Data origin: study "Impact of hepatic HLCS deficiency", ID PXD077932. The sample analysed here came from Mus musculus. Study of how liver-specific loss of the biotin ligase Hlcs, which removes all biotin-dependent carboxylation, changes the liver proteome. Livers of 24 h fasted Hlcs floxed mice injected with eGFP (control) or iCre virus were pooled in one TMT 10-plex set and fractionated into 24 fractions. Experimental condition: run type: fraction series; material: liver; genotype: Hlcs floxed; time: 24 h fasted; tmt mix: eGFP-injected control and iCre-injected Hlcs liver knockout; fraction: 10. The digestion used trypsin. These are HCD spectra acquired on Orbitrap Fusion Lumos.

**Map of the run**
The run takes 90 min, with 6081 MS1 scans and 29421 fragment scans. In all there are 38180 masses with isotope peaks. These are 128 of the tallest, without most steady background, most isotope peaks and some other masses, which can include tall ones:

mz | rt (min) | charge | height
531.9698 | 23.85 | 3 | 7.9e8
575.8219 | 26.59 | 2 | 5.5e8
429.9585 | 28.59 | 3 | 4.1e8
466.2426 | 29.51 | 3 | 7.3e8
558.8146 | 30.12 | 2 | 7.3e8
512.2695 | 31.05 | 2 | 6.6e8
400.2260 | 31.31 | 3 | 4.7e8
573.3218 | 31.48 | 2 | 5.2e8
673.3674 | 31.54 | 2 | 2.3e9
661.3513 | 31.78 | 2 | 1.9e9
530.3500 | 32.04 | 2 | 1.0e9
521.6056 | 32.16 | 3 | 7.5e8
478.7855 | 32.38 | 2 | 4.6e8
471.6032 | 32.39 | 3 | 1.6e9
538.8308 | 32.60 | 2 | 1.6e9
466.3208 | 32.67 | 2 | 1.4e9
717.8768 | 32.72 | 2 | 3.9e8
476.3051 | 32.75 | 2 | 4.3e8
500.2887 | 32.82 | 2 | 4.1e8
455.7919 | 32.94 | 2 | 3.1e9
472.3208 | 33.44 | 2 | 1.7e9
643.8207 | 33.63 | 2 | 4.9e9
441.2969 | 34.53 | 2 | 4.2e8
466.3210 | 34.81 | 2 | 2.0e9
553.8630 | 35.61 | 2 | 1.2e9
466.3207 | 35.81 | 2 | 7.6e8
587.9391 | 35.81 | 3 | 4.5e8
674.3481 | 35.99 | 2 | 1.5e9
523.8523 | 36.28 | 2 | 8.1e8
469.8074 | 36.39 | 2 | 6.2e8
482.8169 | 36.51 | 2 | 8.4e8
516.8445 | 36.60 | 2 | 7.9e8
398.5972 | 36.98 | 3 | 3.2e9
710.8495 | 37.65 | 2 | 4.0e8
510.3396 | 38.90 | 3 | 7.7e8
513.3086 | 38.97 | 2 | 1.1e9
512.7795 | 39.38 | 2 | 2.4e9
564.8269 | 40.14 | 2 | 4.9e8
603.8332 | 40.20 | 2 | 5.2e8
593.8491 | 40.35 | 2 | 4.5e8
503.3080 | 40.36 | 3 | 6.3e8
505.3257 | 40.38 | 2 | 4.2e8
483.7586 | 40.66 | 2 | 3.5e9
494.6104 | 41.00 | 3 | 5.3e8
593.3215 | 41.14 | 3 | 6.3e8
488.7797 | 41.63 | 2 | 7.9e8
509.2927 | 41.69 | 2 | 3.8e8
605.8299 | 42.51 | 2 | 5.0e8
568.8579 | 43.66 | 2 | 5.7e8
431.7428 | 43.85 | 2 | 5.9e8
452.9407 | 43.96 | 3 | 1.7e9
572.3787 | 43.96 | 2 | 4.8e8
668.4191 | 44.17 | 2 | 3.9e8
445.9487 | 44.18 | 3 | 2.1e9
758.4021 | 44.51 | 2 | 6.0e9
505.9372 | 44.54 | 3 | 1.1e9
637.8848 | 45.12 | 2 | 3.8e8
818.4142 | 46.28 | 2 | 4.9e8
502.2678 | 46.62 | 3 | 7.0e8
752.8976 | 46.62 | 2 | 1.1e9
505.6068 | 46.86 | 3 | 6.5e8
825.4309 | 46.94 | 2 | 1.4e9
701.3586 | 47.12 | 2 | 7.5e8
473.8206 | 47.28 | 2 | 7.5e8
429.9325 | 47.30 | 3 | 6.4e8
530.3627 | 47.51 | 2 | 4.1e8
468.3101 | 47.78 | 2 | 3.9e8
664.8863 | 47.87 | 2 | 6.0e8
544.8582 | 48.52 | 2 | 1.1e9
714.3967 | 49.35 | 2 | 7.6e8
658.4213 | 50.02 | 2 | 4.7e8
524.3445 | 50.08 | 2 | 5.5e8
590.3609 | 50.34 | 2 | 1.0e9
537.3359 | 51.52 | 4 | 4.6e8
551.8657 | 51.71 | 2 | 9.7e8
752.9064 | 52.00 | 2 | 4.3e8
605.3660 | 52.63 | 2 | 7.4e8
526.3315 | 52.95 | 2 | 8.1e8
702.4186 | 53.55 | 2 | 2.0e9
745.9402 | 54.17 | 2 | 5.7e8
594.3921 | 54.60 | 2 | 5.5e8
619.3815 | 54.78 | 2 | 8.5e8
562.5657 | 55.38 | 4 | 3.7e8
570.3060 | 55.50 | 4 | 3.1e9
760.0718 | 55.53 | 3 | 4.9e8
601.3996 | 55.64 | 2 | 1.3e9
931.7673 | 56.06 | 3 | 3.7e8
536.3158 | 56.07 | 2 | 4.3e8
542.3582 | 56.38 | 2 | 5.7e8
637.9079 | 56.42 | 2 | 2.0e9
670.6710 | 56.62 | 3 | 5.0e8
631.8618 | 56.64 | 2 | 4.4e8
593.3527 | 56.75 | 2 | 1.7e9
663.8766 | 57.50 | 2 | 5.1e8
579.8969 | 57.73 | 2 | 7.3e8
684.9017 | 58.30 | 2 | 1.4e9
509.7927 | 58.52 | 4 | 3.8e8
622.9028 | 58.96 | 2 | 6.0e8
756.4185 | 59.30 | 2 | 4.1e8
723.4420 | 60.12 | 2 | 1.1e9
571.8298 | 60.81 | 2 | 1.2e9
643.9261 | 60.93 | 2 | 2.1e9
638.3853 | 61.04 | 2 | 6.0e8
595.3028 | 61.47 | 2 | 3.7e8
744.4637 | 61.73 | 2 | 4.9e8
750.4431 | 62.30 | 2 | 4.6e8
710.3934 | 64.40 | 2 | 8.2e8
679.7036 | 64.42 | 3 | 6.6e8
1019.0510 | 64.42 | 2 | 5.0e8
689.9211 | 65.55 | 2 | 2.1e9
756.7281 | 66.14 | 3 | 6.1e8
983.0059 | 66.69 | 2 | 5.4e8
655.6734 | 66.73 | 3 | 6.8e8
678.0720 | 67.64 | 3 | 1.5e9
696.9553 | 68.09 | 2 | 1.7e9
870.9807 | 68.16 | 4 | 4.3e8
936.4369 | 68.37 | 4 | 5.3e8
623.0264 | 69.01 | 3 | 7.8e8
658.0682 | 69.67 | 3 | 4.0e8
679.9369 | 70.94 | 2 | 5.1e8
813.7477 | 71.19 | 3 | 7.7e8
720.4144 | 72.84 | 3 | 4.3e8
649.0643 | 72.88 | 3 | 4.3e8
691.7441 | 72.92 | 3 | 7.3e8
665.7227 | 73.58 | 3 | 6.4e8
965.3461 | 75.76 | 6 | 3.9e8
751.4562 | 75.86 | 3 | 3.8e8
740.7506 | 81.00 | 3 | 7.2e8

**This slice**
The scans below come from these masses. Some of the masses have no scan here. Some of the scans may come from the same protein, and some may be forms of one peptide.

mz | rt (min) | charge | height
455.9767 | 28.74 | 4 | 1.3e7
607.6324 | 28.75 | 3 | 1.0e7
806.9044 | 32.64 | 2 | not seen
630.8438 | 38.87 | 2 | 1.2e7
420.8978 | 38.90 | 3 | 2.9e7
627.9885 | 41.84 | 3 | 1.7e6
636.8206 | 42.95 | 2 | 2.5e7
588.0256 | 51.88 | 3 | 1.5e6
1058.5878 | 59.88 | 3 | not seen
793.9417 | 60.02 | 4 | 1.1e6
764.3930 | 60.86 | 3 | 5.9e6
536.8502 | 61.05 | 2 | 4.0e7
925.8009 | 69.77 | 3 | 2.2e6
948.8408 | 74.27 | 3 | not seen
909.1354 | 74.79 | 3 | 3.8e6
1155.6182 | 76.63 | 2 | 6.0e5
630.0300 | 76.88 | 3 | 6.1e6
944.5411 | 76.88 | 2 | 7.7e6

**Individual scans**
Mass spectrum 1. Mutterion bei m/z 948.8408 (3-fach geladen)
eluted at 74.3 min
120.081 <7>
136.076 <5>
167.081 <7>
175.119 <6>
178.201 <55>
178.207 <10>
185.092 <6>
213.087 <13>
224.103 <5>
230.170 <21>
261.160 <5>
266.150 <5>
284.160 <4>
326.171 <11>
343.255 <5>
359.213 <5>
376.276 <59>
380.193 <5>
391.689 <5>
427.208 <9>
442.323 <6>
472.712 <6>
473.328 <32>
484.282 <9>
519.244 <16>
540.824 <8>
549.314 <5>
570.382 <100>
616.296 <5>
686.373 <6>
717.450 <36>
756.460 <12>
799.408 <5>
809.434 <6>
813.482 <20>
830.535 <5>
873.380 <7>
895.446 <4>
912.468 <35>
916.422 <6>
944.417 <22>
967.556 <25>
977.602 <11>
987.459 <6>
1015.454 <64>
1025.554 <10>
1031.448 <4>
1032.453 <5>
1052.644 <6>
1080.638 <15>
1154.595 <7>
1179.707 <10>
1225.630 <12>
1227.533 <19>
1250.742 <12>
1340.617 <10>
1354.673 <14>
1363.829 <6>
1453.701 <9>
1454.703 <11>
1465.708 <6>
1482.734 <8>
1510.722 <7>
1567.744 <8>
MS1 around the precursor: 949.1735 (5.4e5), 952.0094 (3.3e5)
Peptide: no reliable match

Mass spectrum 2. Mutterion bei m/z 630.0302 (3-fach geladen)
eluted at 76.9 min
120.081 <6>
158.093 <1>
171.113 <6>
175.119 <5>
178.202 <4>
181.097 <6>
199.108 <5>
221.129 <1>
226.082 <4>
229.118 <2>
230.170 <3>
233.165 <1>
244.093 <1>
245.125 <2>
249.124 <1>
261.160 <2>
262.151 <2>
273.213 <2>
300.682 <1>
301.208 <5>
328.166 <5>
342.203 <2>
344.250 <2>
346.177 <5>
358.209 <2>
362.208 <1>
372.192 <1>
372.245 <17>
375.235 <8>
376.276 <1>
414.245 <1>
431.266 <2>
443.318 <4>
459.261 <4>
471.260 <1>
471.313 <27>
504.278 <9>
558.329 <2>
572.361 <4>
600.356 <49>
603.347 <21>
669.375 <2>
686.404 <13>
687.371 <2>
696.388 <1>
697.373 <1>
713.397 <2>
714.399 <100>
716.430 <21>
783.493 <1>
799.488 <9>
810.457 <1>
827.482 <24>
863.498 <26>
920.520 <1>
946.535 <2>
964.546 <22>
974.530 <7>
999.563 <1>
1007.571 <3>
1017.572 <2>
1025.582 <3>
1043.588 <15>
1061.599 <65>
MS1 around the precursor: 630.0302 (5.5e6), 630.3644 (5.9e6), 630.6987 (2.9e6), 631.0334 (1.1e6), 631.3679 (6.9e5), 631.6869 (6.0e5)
Peptide: (+229.16)-AAVENLPTFLVELSR
P(correct): 99%
From: Importin subunit beta-1 (Kpnb1, P70168)
Matched peaks: 120.081 immonium F, 158.093 y1-NH3, 171.113 internal AV, 175.119 y1, 181.097 internal PT-H2O, 199.108 internal PT, 221.129 internal TF-CO, 226.082 internal EN-H2O, 229.118 internal VE, 230.170 tag ion, 233.165 internal FL-CO, 244.093 internal EN, 245.125 y2-NH3, 249.124 internal TF, 261.160 internal FL, 262.151 y2, 273.213 a1, 301.208 b1, 328.166 internal PTF-H2O, 342.203 internal LVE, 344.250 a2, 346.177 internal PTF, 358.209 y3-NH3, 362.208 internal TFL, 372.245 b2, 375.235 y3, 443.318 a3, 459.261 internal LPTF, 471.313 b3, 504.278 y4, 558.329 internal PTFLV, 572.361 a4, 600.356 b4, 603.347 y5, 686.404 a5, 687.371 internal PTFLVE, 696.388 b5-H2O, 697.373 b5-NH3, 714.399 b5, 716.430 y6, 799.488 a6, 810.457 b6-NH3, 827.482 b6, 863.498 y7, 946.535 y8-H2O, 964.546 y8, 1007.571 b8-H2O, 1025.582 b8, 1043.588 y9-H2O, 1061.599 y9

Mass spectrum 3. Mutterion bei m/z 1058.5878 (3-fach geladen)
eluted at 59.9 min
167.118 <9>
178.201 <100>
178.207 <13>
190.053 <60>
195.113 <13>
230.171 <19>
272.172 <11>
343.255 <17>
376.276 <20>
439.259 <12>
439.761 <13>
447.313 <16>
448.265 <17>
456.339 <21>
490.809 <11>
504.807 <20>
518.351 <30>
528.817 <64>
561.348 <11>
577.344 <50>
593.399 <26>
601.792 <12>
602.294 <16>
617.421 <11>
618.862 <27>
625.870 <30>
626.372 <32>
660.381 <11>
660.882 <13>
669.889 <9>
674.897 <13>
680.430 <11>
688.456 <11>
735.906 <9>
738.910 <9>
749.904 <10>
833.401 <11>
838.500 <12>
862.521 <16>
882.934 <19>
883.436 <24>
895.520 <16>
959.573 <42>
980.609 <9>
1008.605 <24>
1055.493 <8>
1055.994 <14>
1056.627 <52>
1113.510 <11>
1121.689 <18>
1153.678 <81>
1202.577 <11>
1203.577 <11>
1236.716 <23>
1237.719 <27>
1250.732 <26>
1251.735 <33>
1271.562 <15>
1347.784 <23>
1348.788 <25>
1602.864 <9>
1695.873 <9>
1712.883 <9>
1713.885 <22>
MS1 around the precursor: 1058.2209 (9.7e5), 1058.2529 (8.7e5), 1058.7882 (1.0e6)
Peptide: (+229.16)-LIHSGTGLLDTC(+57.02)SQIPPPPPSSAVAAK(+229.16) picked at isotope +1
P(correct): 99%
From: Isoform D of Cytosolic acyl coenzyme A thioester hydrolase (Acot7, Q91V12-4)
Matched peaks: 167.118 internal PP-CO, 195.113 internal PP, 230.171 tag ion, 343.255 b1, 376.276 y1, 439.259 b7-H2O^2, 439.761 b7-H2O^2 isotope, 447.313 y2, 448.265 b7^2, 456.339 b2, 504.807 b8^2, 518.351 y3, 528.817 y9^2, 561.348 b9^2, 577.344 y10^2, 593.399 b3, 617.421 y4, 618.862 b10^2, 625.870 y11^2, 626.372 y11^2 isotope, 660.381 b11-H2O^2, 660.882 b11-H2O^2 isotope, 680.430 b4, 688.456 y5, 838.500 b6, 862.521 y7, 895.520 b7, 959.573 y8, 980.609 a8, 1008.605 b8, 1056.627 y9, 1121.689 b9, 1153.678 y10, 1236.716 b10, 1237.719 b10 isotope, 1250.732 y11, 1251.735 y11 isotope, 1347.784 y12, 1348.788 y12 isotope, 1695.873 b14-NH3, 1712.883 b14, 1713.885 b14 isotope

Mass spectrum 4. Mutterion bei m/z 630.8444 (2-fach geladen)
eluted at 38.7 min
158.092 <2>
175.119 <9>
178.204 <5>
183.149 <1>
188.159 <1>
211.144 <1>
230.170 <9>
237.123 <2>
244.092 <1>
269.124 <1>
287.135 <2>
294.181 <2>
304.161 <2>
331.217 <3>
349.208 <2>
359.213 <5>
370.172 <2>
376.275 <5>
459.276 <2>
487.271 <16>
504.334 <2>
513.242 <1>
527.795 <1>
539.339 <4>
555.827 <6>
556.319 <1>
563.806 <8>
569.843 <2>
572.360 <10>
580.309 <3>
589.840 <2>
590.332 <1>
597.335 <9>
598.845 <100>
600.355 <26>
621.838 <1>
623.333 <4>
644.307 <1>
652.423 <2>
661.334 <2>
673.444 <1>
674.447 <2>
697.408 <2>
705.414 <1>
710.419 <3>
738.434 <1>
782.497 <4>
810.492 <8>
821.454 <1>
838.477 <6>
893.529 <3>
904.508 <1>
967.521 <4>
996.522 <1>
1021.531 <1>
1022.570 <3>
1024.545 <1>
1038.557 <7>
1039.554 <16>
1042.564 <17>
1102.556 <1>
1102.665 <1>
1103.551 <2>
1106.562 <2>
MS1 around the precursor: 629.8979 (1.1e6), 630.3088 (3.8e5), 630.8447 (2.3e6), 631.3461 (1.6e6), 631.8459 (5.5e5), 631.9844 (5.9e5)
Peptide: (+229.16)-EQIPLM(+15.99)ER
P(correct): 99%
From: Methylmalonic aciduria type A homolog, mitochondrial (Mmaa, Q8C7H1)
Matched peaks: 158.092 y1-NH3, 175.119 y1, 230.170 tag ion, 287.135 y2-NH3, 304.161 y2, 331.217 a1, 359.213 b1, 459.276 a2, 487.271 b2, 572.360 a3, 597.335 y5-CH4SO, 598.845 precursor-CH4SO^2, 600.355 b3, 621.838 precursor-H2O^2, 644.307 y5-NH3, 661.334 y5, 697.408 b4, 710.419 y6-CH4SO, 782.497 a5, 810.492 b5, 838.477 y7-CH4SO, 893.529 b6-CH4SO, 1022.570 b7-CH4SO

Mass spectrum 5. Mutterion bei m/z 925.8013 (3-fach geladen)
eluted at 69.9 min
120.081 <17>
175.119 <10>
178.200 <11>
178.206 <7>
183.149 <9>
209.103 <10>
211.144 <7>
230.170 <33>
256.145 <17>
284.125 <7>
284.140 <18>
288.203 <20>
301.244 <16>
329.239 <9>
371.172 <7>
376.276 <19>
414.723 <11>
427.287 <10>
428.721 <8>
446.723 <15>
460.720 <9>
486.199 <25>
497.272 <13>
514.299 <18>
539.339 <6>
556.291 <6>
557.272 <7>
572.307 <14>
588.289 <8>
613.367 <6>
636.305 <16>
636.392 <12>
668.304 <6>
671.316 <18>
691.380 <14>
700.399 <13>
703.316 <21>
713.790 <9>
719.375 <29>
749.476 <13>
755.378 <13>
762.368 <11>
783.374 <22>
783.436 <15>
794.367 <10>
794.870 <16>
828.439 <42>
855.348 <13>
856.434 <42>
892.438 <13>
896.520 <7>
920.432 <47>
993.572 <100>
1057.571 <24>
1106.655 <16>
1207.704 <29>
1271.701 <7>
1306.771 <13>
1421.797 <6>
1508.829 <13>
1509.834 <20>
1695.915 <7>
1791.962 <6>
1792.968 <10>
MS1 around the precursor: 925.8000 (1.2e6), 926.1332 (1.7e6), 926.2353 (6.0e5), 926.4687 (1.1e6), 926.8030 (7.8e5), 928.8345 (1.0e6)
Peptide: (+229.16)-VM(+15.99)C(+57.02)FHPWSDVTLPLM(+15.99)SVPEIR
P(correct): 99%
From: Galactose-1-phosphate uridylyltransferase (Galt, Q03249)
Matched peaks: 120.081 immonium F, 175.119 y1, 230.170 tag ion, 288.203 y2, 301.244 a1, 329.239 b1, 371.172 internal PWS, 460.720 b5^2, 486.199 internal PWSD, 497.272 y4-NH3, 514.299 y4, 572.307 b3-CH4SO, 613.367 y5, 636.305 b3, 700.399 y6, 703.316 b9^2, 719.375 b4-CH4SO, 755.378 a4, 783.374 b4, 783.436 y7-CH4SO, 794.367 b11-H2O^2, 794.870 b11-H2O^2 isotope, 856.434 b5-CH4SO, 892.438 a5, 896.520 y8-CH4SO, 920.432 b5, 993.572 y9-CH4SO, 1057.571 y9, 1106.655 y10-CH4SO, 1207.704 y11-CH4SO, 1271.701 y11, 1306.771 y12-CH4SO, 1421.797 y13-CH4SO, 1508.829 y14-CH4SO, 1509.834 y14-CH4SO isotope, 1791.962 y16-CH4SO, 1792.968 y16-CH4SO isotope

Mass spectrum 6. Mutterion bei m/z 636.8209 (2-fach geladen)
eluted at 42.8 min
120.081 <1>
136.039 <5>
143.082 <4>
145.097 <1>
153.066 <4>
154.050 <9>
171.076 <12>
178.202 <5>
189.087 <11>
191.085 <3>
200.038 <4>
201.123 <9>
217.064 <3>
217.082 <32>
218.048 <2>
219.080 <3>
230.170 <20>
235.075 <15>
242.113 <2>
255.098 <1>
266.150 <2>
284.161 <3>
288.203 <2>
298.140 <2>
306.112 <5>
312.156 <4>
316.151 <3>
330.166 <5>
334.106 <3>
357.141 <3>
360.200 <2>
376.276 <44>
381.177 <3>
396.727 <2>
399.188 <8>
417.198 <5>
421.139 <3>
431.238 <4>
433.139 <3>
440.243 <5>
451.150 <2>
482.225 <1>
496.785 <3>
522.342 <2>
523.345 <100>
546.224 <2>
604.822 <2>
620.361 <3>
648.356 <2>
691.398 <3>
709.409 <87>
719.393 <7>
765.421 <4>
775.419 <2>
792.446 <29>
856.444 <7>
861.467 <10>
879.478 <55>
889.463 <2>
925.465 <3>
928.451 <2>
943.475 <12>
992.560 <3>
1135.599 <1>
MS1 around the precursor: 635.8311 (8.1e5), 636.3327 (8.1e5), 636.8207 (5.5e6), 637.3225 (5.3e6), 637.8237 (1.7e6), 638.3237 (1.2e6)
Peptide: TDISM(+15.99)ADFK(+229.16)
P(correct): 99%
From: Polymeric immunoglobulin receptor (Pigr, O70570)
Matched peaks: 120.081 immonium F, 189.087 a2, 191.085 internal M(+15.99)A-CO, 201.123 internal IS, 217.064 internal SM(+15.99)-H2O, 217.082 b2, 219.080 internal M(+15.99)A, 230.170 tag ion, 235.075 internal SM(+15.99), 298.140 internal DIS-H2O, 306.112 internal SM(+15.99)A, 312.156 b3-H2O, 316.151 internal DIS, 330.166 b3, 334.106 internal M(+15.99)AD, 376.276 y1, 399.188 b4-H2O, 417.198 b4, 421.139 internal SM(+15.99)AD, 523.345 y2, 546.224 b5-H2O, 604.822 precursor-CH4SO^2, 620.361 y3-H2O, 691.398 y4-H2O, 709.409 y4, 792.446 y5-CH4SO, 856.444 y5, 879.478 y6-CH4SO, 925.465 y6-H2O, 943.475 y6, 992.560 y7-CH4SO

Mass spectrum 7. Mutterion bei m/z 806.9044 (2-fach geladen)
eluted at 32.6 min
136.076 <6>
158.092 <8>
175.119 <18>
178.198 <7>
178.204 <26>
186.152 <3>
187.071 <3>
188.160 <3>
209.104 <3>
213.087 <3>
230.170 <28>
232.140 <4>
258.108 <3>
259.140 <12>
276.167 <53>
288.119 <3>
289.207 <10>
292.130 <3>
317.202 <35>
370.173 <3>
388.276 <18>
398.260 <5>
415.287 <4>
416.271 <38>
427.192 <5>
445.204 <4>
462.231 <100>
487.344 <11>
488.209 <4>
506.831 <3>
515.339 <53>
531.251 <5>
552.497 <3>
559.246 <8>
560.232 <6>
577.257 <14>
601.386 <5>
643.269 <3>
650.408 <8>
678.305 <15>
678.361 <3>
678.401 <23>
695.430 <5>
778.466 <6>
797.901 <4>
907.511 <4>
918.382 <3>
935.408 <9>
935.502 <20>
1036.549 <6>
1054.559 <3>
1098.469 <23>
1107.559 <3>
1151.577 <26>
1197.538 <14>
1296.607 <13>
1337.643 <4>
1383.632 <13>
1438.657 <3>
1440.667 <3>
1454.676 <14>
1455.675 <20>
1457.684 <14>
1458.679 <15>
Peptide: (+229.16)-SVVYQETN(+0.98)GETR
P(correct): 99%
From: Phosphoribosyl pyrophosphate synthase-associated protein 1 (Prpsap1, Q9D0M1)
Matched peaks: 136.076 immonium Y, 158.092 y1-NH3, 175.119 y1, 187.071 internal GE, 230.170 tag ion, 258.108 internal QE, 259.140 y2-NH3, 276.167 y2, 288.119 internal GET, 289.207 a1, 292.130 internal YQ, 317.202 b1, 388.276 a2, 398.260 b2-H2O, 416.271 b2, 445.204 y4-NH3, 462.231 y4, 487.344 a3, 515.339 b3, 559.246 y5-H2O, 560.232 y5-NH3, 577.257 y5, 650.408 a4, 678.305 y6, 678.401 b4, 797.901 precursor-H2O^2, 907.511 a6, 918.382 y8-NH3, 935.408 y8, 935.502 b6, 1036.549 b7, 1098.469 y9, 1151.577 b8, 1197.538 y10, 1296.607 y11, 1337.643 b10

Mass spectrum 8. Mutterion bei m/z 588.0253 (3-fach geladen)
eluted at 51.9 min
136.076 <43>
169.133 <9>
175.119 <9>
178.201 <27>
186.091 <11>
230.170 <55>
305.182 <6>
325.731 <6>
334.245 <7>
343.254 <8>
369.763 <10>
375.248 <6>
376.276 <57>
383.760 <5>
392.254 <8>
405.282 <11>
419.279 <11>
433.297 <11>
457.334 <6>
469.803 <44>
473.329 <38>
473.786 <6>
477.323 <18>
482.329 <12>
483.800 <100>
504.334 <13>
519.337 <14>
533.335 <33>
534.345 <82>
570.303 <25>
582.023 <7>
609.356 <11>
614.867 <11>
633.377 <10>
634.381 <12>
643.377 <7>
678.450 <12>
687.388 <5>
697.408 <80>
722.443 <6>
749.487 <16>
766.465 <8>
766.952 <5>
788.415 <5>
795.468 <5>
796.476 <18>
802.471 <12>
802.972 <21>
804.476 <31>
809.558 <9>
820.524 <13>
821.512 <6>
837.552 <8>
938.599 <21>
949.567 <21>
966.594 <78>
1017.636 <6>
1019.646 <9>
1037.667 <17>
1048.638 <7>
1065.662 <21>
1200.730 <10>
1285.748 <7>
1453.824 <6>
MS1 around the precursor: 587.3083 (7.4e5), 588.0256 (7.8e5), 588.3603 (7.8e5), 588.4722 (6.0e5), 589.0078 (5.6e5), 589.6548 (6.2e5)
Peptide: (+229.16)-LRPVAAEVYGTK(+229.16)
P(correct): 99%
From: Lactotransferrin (Ltf, P08071)
Matched peaks: 136.076 immonium Y, 230.170 tag ion, 343.254 b1, 375.248 b5-NH3^2, 376.276 y1, 383.760 b5^2, 419.279 b6^2, 477.323 y2, 482.329 b2-NH3, 483.800 b7^2, 533.335 b8^2, 534.345 y3, 582.023 precursor-H2O^3, 614.867 b9^2, 643.377 b10^2, 678.450 b4-NH3, 697.408 y4, 749.487 b5-NH3, 796.476 y5, 809.558 a6, 820.524 b6-NH3, 837.552 b6, 938.599 a7, 949.567 b7-NH3, 966.594 b7, 1037.667 a8, 1048.638 b8-NH3, 1065.662 b8, 1285.748 b10

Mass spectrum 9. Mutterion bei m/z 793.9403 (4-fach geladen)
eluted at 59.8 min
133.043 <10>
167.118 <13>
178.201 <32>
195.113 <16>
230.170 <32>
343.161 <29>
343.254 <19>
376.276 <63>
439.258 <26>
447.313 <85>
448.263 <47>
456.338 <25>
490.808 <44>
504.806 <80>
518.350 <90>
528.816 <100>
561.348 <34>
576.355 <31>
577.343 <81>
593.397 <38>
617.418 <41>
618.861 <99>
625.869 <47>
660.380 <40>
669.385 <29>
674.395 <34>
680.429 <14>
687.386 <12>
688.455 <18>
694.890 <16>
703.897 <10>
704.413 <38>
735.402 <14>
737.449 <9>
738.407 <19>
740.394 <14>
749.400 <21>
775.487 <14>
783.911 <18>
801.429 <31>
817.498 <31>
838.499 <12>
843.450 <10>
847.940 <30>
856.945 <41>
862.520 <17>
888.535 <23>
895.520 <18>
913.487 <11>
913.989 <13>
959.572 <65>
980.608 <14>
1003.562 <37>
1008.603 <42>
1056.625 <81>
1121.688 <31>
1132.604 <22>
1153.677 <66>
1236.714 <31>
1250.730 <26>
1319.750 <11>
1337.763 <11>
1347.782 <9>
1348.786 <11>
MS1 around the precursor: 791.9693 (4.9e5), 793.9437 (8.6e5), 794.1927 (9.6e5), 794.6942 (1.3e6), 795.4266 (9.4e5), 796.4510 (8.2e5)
Peptide: (+229.16)-LIHSGTGLLDTC(+57.02)SQIPPPPPSSAVAAK(+229.16)
P(correct): 99%
From: Isoform D of Cytosolic acyl coenzyme A thioester hydrolase (Acot7, Q91V12-4)
Matched peaks: 133.043 immonium C(cam), 167.118 internal PP-CO, 195.113 internal PP, 230.170 tag ion, 343.161 internal PSSA, 343.254 b1, 376.276 y1, 439.258 b7-H2O^2, 447.313 y2, 448.263 b7^2, 456.338 b2, 504.806 b8^2, 518.350 y3, 528.816 y9^2, 561.348 b9^2, 577.343 y10^2, 593.397 b3, 617.418 y4, 618.861 b10^2, 625.869 y11^2, 660.380 b11-H2O^2, 669.385 b11^2, 674.395 y12^2, 680.429 b4, 688.455 y5, 737.449 b5, 740.394 b12-H2O^2, 749.400 b12^2, 775.487 y6, 783.911 b13-H2O^2, 838.499 b6, 847.940 b14-H2O^2, 856.945 b14^2, 862.520 y7, 895.520 b7, 913.487 b15^2, 913.989 b15^2 isotope, 959.572 y8, 980.608 a8, 1008.603 b8, 1056.625 y9, 1121.688 b9, 1153.677 y10, 1236.714 b10, 1250.730 y11, 1319.750 b11-H2O, 1337.763 b11, 1347.782 y12, 1348.786 y12 isotope

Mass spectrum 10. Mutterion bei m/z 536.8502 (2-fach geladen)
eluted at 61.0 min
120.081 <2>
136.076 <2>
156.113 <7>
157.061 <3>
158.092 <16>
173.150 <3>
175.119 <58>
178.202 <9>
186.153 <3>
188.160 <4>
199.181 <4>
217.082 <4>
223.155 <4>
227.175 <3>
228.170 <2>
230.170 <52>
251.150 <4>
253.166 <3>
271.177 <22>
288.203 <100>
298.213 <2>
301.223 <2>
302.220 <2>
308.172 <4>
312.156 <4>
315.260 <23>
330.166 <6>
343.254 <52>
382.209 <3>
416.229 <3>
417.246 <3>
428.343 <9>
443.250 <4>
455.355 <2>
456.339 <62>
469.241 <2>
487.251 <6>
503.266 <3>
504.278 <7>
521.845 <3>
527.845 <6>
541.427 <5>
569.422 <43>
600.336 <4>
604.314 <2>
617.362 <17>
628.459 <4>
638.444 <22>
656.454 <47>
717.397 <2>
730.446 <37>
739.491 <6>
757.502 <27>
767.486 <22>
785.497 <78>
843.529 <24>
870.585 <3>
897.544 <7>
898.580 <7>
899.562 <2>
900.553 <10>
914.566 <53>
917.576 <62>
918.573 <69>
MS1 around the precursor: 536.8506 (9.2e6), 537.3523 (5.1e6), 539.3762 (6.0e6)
Peptide: (+229.16)-LIISELR
P(correct): 90%
From: Proteasome activator complex subunit 3 (Psme3, P61290) (or a close relative)
Matched peaks: 158.092 y1-NH3, 175.119 y1, 199.181 internal II-CO, 217.082 internal SE, 227.175 internal II, 230.170 tag ion, 271.177 y2-NH3, 288.203 y2, 312.156 internal ISE-H2O, 315.260 a1, 330.166 internal ISE, 343.254 b1, 417.246 y3, 428.343 a2, 443.250 internal IISE, 456.339 b2, 487.251 y4-NH3, 504.278 y4, 527.845 precursor-H2O^2, 541.427 a3, 569.422 b3, 600.336 y5-NH3, 617.362 y5, 628.459 a4, 638.444 b4-H2O, 656.454 b4, 730.446 y6, 757.502 a5, 767.486 b5-H2O, 785.497 b5, 870.585 a6, 898.580 b6

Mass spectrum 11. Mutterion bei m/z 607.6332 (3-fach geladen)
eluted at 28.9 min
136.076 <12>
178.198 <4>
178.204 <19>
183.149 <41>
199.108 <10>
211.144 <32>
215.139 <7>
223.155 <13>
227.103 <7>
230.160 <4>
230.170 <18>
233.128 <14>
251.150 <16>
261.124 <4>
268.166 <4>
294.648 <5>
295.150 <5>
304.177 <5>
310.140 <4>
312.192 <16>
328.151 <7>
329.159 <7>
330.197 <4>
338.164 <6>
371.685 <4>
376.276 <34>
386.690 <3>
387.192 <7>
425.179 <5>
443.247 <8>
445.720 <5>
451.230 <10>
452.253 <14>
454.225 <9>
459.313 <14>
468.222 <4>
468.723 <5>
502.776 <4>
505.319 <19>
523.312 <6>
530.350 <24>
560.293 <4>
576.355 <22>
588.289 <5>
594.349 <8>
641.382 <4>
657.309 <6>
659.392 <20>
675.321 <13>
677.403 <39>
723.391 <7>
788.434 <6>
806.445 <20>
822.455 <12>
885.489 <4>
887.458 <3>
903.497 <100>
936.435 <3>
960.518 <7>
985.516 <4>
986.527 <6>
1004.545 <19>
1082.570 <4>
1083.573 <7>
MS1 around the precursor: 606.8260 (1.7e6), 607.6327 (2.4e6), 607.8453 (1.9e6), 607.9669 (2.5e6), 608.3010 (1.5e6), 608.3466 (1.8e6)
Peptide: HLAEHSPYYEAM(+15.99)K(+229.16)
P(correct): 99%
From: Heat shock protein 75 kDa, mitochondrial (Trap1, Q9CQN1)
Matched peaks: 136.076 immonium Y, 223.155 a2, 230.170 tag ion, 251.150 b2, 294.648 b5^2, 304.177 b3-H2O, 329.159 b6-H2O^2, 338.164 b6^2, 376.276 y1, 386.690 b7^2, 425.179 internal AEHS, 451.230 b4, 459.313 y2-CH4SO, 468.222 b8^2, 523.312 y2, 530.350 y3-CH4SO, 560.293 a5, 588.289 b5, 594.349 y3, 657.309 b6-H2O, 659.392 y4-CH4SO, 675.321 b6, 723.391 y4, 822.455 y5-CH4SO, 985.516 y6-CH4SO, 1082.570 y7-CH4SO

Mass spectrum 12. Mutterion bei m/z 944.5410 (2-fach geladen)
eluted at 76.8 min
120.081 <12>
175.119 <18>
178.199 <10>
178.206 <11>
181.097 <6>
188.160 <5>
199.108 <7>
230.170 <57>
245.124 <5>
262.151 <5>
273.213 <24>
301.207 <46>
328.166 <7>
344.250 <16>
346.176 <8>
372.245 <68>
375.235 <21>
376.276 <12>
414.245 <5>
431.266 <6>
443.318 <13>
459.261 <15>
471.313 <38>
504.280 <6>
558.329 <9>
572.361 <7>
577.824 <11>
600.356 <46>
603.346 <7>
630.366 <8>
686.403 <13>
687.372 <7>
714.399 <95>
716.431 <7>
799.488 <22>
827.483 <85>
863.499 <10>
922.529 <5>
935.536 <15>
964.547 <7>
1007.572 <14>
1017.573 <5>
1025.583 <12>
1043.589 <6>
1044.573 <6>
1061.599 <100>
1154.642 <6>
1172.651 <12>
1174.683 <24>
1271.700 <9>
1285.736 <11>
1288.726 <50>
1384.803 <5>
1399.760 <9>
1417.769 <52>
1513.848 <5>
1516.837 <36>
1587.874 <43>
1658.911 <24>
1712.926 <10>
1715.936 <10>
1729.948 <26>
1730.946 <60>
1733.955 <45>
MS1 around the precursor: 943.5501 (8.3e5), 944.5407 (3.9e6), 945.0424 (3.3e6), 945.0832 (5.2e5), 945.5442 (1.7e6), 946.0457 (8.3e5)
Same neutral mass as scan 2, in a different charge state and at about the same time. Shared peaks include scan 2's y2, y3, y4, y5, y6, y7, y8 and y9.
Peptide: (+229.16)-AAVENLPTFLVELSR
P(correct): 99%
From: Importin subunit beta-1 (Kpnb1, P70168)
Matched peaks: 120.081 immonium F, 175.119 y1, 181.097 internal PT-H2O, 199.108 internal PT, 230.170 tag ion, 245.124 y2-NH3, 262.151 y2, 273.213 a1, 301.207 b1, 328.166 internal PTF-H2O, 344.250 a2, 346.176 internal PTF, 372.245 b2, 375.235 y3, 443.318 a3, 459.261 internal LPTF, 471.313 b3, 504.280 y4, 558.329 internal PTFLV, 572.361 a4, 600.356 b4, 603.346 y5, 686.403 a5, 687.372 internal PTFLVE, 714.399 b5, 716.431 y6, 799.488 a6, 827.483 b6, 863.499 y7, 935.536 precursor-H2O^2, 964.547 y8, 1007.572 b8-H2O, 1025.583 b8, 1043.589 y9-H2O, 1044.573 y9-NH3, 1061.599 y9, 1154.642 b9-H2O, 1172.651 b9, 1174.683 y10, 1271.700 y11-NH3, 1285.736 b10, 1288.726 y11, 1384.803 b11, 1399.760 y12-H2O, 1417.769 y12, 1513.848 b12, 1516.837 y13, 1587.874 y14

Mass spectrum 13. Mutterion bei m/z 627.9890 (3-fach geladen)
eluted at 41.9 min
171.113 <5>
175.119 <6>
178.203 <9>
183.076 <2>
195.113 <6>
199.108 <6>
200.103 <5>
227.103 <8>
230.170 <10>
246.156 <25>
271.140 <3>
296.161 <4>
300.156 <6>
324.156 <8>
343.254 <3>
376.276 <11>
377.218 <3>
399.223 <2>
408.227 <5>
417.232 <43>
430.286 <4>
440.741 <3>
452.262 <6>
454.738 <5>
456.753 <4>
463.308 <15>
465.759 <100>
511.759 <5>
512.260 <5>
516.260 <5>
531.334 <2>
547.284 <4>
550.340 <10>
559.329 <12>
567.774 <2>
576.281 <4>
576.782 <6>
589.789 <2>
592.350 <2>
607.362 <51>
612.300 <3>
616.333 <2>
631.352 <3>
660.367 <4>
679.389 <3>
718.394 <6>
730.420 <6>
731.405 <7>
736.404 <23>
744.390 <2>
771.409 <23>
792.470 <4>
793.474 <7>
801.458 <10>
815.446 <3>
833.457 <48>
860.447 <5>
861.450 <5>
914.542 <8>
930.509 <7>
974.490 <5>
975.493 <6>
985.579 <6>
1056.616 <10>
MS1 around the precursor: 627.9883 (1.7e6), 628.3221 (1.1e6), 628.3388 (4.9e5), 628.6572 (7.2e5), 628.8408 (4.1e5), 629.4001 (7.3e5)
Peptide: (+229.16)-LSEPDHNEALSVDAR
P(correct): 99%
From: DNA topoisomerase 3-beta-1 (Top3b, Q9Z321)
Matched peaks: 175.119 y1, 230.170 tag ion, 246.156 y2, 343.254 b1, 430.286 b2, 454.738 b6^2, 511.759 b7^2, 512.260 b7^2 isotope, 531.334 a3, 547.284 y5, 559.329 b3, 576.281 b8^2, 576.782 b8^2 isotope, 660.367 y6, 731.405 y7, 771.409 b5, 860.447 y8, 861.450 y8 isotope, 974.490 y9, 975.493 y9 isotope

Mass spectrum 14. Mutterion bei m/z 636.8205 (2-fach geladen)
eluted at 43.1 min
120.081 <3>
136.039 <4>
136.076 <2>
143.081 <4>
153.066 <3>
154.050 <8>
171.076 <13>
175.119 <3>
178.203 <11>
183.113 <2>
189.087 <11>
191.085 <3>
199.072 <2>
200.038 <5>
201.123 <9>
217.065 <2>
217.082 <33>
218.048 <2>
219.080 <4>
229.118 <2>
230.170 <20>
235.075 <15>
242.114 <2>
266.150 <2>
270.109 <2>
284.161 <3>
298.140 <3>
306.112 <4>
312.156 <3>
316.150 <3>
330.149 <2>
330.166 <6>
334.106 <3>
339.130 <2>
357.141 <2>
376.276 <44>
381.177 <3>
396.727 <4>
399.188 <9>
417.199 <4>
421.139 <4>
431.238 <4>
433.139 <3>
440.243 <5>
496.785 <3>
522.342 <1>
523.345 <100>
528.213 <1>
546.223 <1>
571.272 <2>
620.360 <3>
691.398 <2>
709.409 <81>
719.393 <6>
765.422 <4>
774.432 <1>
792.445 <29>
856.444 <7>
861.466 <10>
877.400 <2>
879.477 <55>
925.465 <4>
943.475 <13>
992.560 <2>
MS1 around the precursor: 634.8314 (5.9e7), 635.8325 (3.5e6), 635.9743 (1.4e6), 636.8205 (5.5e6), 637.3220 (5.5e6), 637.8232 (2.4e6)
The same precursor as scan 6 and at about the same time. The peaks in common include that scan's b2, b3, b4, y1, y2, y4, y5 and y6.
Peptide: TDISM(+15.99)ADFK(+229.16)
P(correct): 99%
From: Polymeric immunoglobulin receptor (Pigr, O70570)
Matched peaks: 120.081 immonium F, 183.113 internal IS-H2O, 189.087 a2, 191.085 internal M(+15.99)A-CO, 199.072 b2-H2O, 201.123 internal IS, 217.065 internal SM(+15.99)-H2O, 217.082 b2, 219.080 internal M(+15.99)A, 229.118 internal DI, 230.170 tag ion, 235.075 internal SM(+15.99), 298.140 internal DIS-H2O, 306.112 internal SM(+15.99)A, 312.156 b3-H2O, 316.150 internal DIS, 330.166 b3, 334.106 internal M(+15.99)AD, 376.276 y1, 399.188 b4-H2O, 417.199 b4, 421.139 internal SM(+15.99)AD, 523.345 y2, 546.223 b5-H2O, 571.272 b6-CH4SO, 620.360 y3-H2O, 691.398 y4-H2O, 709.409 y4, 792.445 y5-CH4SO, 856.444 y5, 879.477 y6-CH4SO, 925.465 y6-H2O, 943.475 y6, 992.560 y7-CH4SO

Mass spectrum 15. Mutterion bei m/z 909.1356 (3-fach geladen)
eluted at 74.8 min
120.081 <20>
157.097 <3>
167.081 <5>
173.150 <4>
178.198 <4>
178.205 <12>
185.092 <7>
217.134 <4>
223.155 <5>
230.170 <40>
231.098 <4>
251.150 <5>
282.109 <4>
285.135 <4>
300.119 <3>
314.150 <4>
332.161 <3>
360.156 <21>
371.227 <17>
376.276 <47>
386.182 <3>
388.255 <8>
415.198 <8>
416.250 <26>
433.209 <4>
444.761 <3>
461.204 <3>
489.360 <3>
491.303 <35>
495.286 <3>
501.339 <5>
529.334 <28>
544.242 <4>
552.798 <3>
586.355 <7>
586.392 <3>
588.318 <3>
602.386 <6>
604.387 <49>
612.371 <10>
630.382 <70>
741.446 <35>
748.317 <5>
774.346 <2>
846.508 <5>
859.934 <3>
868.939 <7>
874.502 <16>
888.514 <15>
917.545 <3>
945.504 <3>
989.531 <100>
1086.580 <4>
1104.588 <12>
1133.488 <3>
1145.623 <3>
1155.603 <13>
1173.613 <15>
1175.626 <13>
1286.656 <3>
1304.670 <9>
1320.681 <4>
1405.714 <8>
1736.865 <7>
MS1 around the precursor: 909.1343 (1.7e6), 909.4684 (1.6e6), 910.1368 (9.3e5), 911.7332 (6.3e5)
Peptide: (+229.16)-WLTPFDPSFTEADTFHLDK(+229.16)
P(correct): 99%
From: Protein Z-dependent protease inhibitor (Serpina10, Q8R121)
Matched peaks: 120.081 immonium F, 157.097 internal PS-CO, 167.081 internal PS-H2O, 185.092 internal PS, 223.155 internal HL-CO, 230.170 tag ion, 231.098 internal TE, 251.150 internal HL, 282.109 internal DPS-H2O, 285.135 internal FH, 300.119 internal DPS, 314.150 internal PSF-H2O, 332.161 internal PSF, 360.156 internal PFD, 371.227 y4^2, 376.276 y1, 386.182 internal TFH, 388.255 a1, 416.250 b1, 433.209 internal PSFT, 444.761 y5^2, 461.204 internal TPFD, 491.303 y2, 495.286 y6^2, 501.339 a2, 529.334 b2, 544.242 internal PFDPS, 552.798 y7^2, 588.318 y8^2, 602.386 a3, 604.387 y3, 612.371 b3-H2O, 630.382 b3, 741.446 y4, 846.508 a5, 859.934 y13-H2O^2, 868.939 y13^2, 874.502 b5, 888.514 y5, 989.531 b6, 1086.580 b7, 1104.588 y7, 1145.623 a8, 1155.603 b8-H2O, 1173.613 b8, 1175.626 y8, 1286.656 y9-H2O, 1304.670 y9, 1320.681 b9, 1405.714 y10

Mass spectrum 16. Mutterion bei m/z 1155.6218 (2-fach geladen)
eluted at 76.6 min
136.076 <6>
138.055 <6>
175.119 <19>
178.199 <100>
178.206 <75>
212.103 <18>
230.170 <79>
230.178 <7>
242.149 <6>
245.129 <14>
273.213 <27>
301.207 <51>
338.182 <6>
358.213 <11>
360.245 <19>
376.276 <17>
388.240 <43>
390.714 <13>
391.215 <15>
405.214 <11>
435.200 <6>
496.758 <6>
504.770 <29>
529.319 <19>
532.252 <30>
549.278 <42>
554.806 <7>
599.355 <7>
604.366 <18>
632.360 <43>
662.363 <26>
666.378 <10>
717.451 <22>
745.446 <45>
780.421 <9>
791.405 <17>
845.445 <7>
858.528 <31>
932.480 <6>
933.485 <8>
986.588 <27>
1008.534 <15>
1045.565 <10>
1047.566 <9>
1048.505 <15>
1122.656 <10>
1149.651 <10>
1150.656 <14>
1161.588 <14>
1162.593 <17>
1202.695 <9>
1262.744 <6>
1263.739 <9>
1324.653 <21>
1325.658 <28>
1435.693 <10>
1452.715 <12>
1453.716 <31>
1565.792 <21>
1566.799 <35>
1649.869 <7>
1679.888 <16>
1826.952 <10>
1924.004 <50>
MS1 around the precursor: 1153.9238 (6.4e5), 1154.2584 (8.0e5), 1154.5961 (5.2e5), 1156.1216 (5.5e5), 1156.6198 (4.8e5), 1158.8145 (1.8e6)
Peptide: (+229.16)-ASPFLLQYIQEEIPNYR
P(correct): 99%
From: Phosphoribosyl pyrophosphate synthase-associated protein 1 (Prpsap1, Q9D0M1)
Matched peaks: 136.076 immonium Y, 175.119 y1, 212.103 internal PN, 230.170 tag ion, 242.149 internal LQ, 245.129 internal PF, 273.213 a1, 301.207 b1, 338.182 y2, 358.213 internal PFL, 360.245 a2, 388.240 b2, 405.214 internal LQY, 435.200 y3-NH3, 532.252 y4-NH3, 549.278 y4, 599.355 internal PFLLQ, 604.366 a4, 632.360 b4, 662.363 y5, 717.451 a5, 745.446 b5, 791.405 y6, 858.528 b6, 986.588 b7, 1048.505 y8, 1149.651 b8, 1161.588 y9, 1162.593 y9 isotope, 1262.744 b9, 1263.739 b9 isotope, 1324.653 y10, 1325.658 y10 isotope, 1435.693 y11-NH3, 1452.715 y11, 1565.792 y12, 1566.799 y12 isotope

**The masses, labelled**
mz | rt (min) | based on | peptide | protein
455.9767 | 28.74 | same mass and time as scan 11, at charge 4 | HLAEHSPYYEAM(+15.99)K(+229.16) | Trap1
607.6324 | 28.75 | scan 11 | HLAEHSPYYEAM(+15.99)K(+229.16) | Trap1
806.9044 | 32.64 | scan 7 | (+229.16)-SVVYQETN(+0.98)GETR | Prpsap1
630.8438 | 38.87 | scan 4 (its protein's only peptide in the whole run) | (+229.16)-EQIPLM(+15.99)ER | Mmaa (rests on one peptide)
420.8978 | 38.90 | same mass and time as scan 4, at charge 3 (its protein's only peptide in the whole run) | (+229.16)-EQIPLM(+15.99)ER | Mmaa (rests on one peptide)
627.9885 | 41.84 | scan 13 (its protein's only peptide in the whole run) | (+229.16)-LSEPDHNEALSVDAR | Top3b (rests on one peptide)
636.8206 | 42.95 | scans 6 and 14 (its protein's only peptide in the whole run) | TDISM(+15.99)ADFK(+229.16) | Pigr (rests on one peptide)
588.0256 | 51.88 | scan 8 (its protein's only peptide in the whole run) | (+229.16)-LRPVAAEVYGTK(+229.16) | Ltf (rests on one peptide)
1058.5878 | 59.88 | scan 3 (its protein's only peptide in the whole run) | (+229.16)-LIHSGTGLLDTC(+57.02)SQIPPPPPSSAVAAK(+229.16) picked at isotope +1 | Acot7 (rests on one peptide)
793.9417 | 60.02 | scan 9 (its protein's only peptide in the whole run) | (+229.16)-LIHSGTGLLDTC(+57.02)SQIPPPPPSSAVAAK(+229.16) | Acot7 (rests on one peptide)
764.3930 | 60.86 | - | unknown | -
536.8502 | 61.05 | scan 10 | (+229.16)-LIISELR | Psme3 (or a close relative)
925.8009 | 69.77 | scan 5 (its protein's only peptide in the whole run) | (+229.16)-VM(+15.99)C(+57.02)FHPWSDVTLPLM(+15.99)SVPEIR | Galt (rests on one peptide)
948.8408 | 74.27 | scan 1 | unknown | -
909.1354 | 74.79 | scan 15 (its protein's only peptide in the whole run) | (+229.16)-WLTPFDPSFTEADTFHLDK(+229.16) | Serpina10 (rests on one peptide)
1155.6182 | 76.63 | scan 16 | (+229.16)-ASPFLLQYIQEEIPNYR | Prpsap1
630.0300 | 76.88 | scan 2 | (+229.16)-AAVENLPTFLVELSR | Kpnb1
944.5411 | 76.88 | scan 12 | (+229.16)-AAVENLPTFLVELSR | Kpnb1

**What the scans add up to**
- Scans 7 and 16: 2 peptides of Phosphoribosyl pyrophosphate synthase-associated protein 1 (Prpsap1, Q9D0M1). These scans cover residues 37-48 and 153-169 of its 356 residues.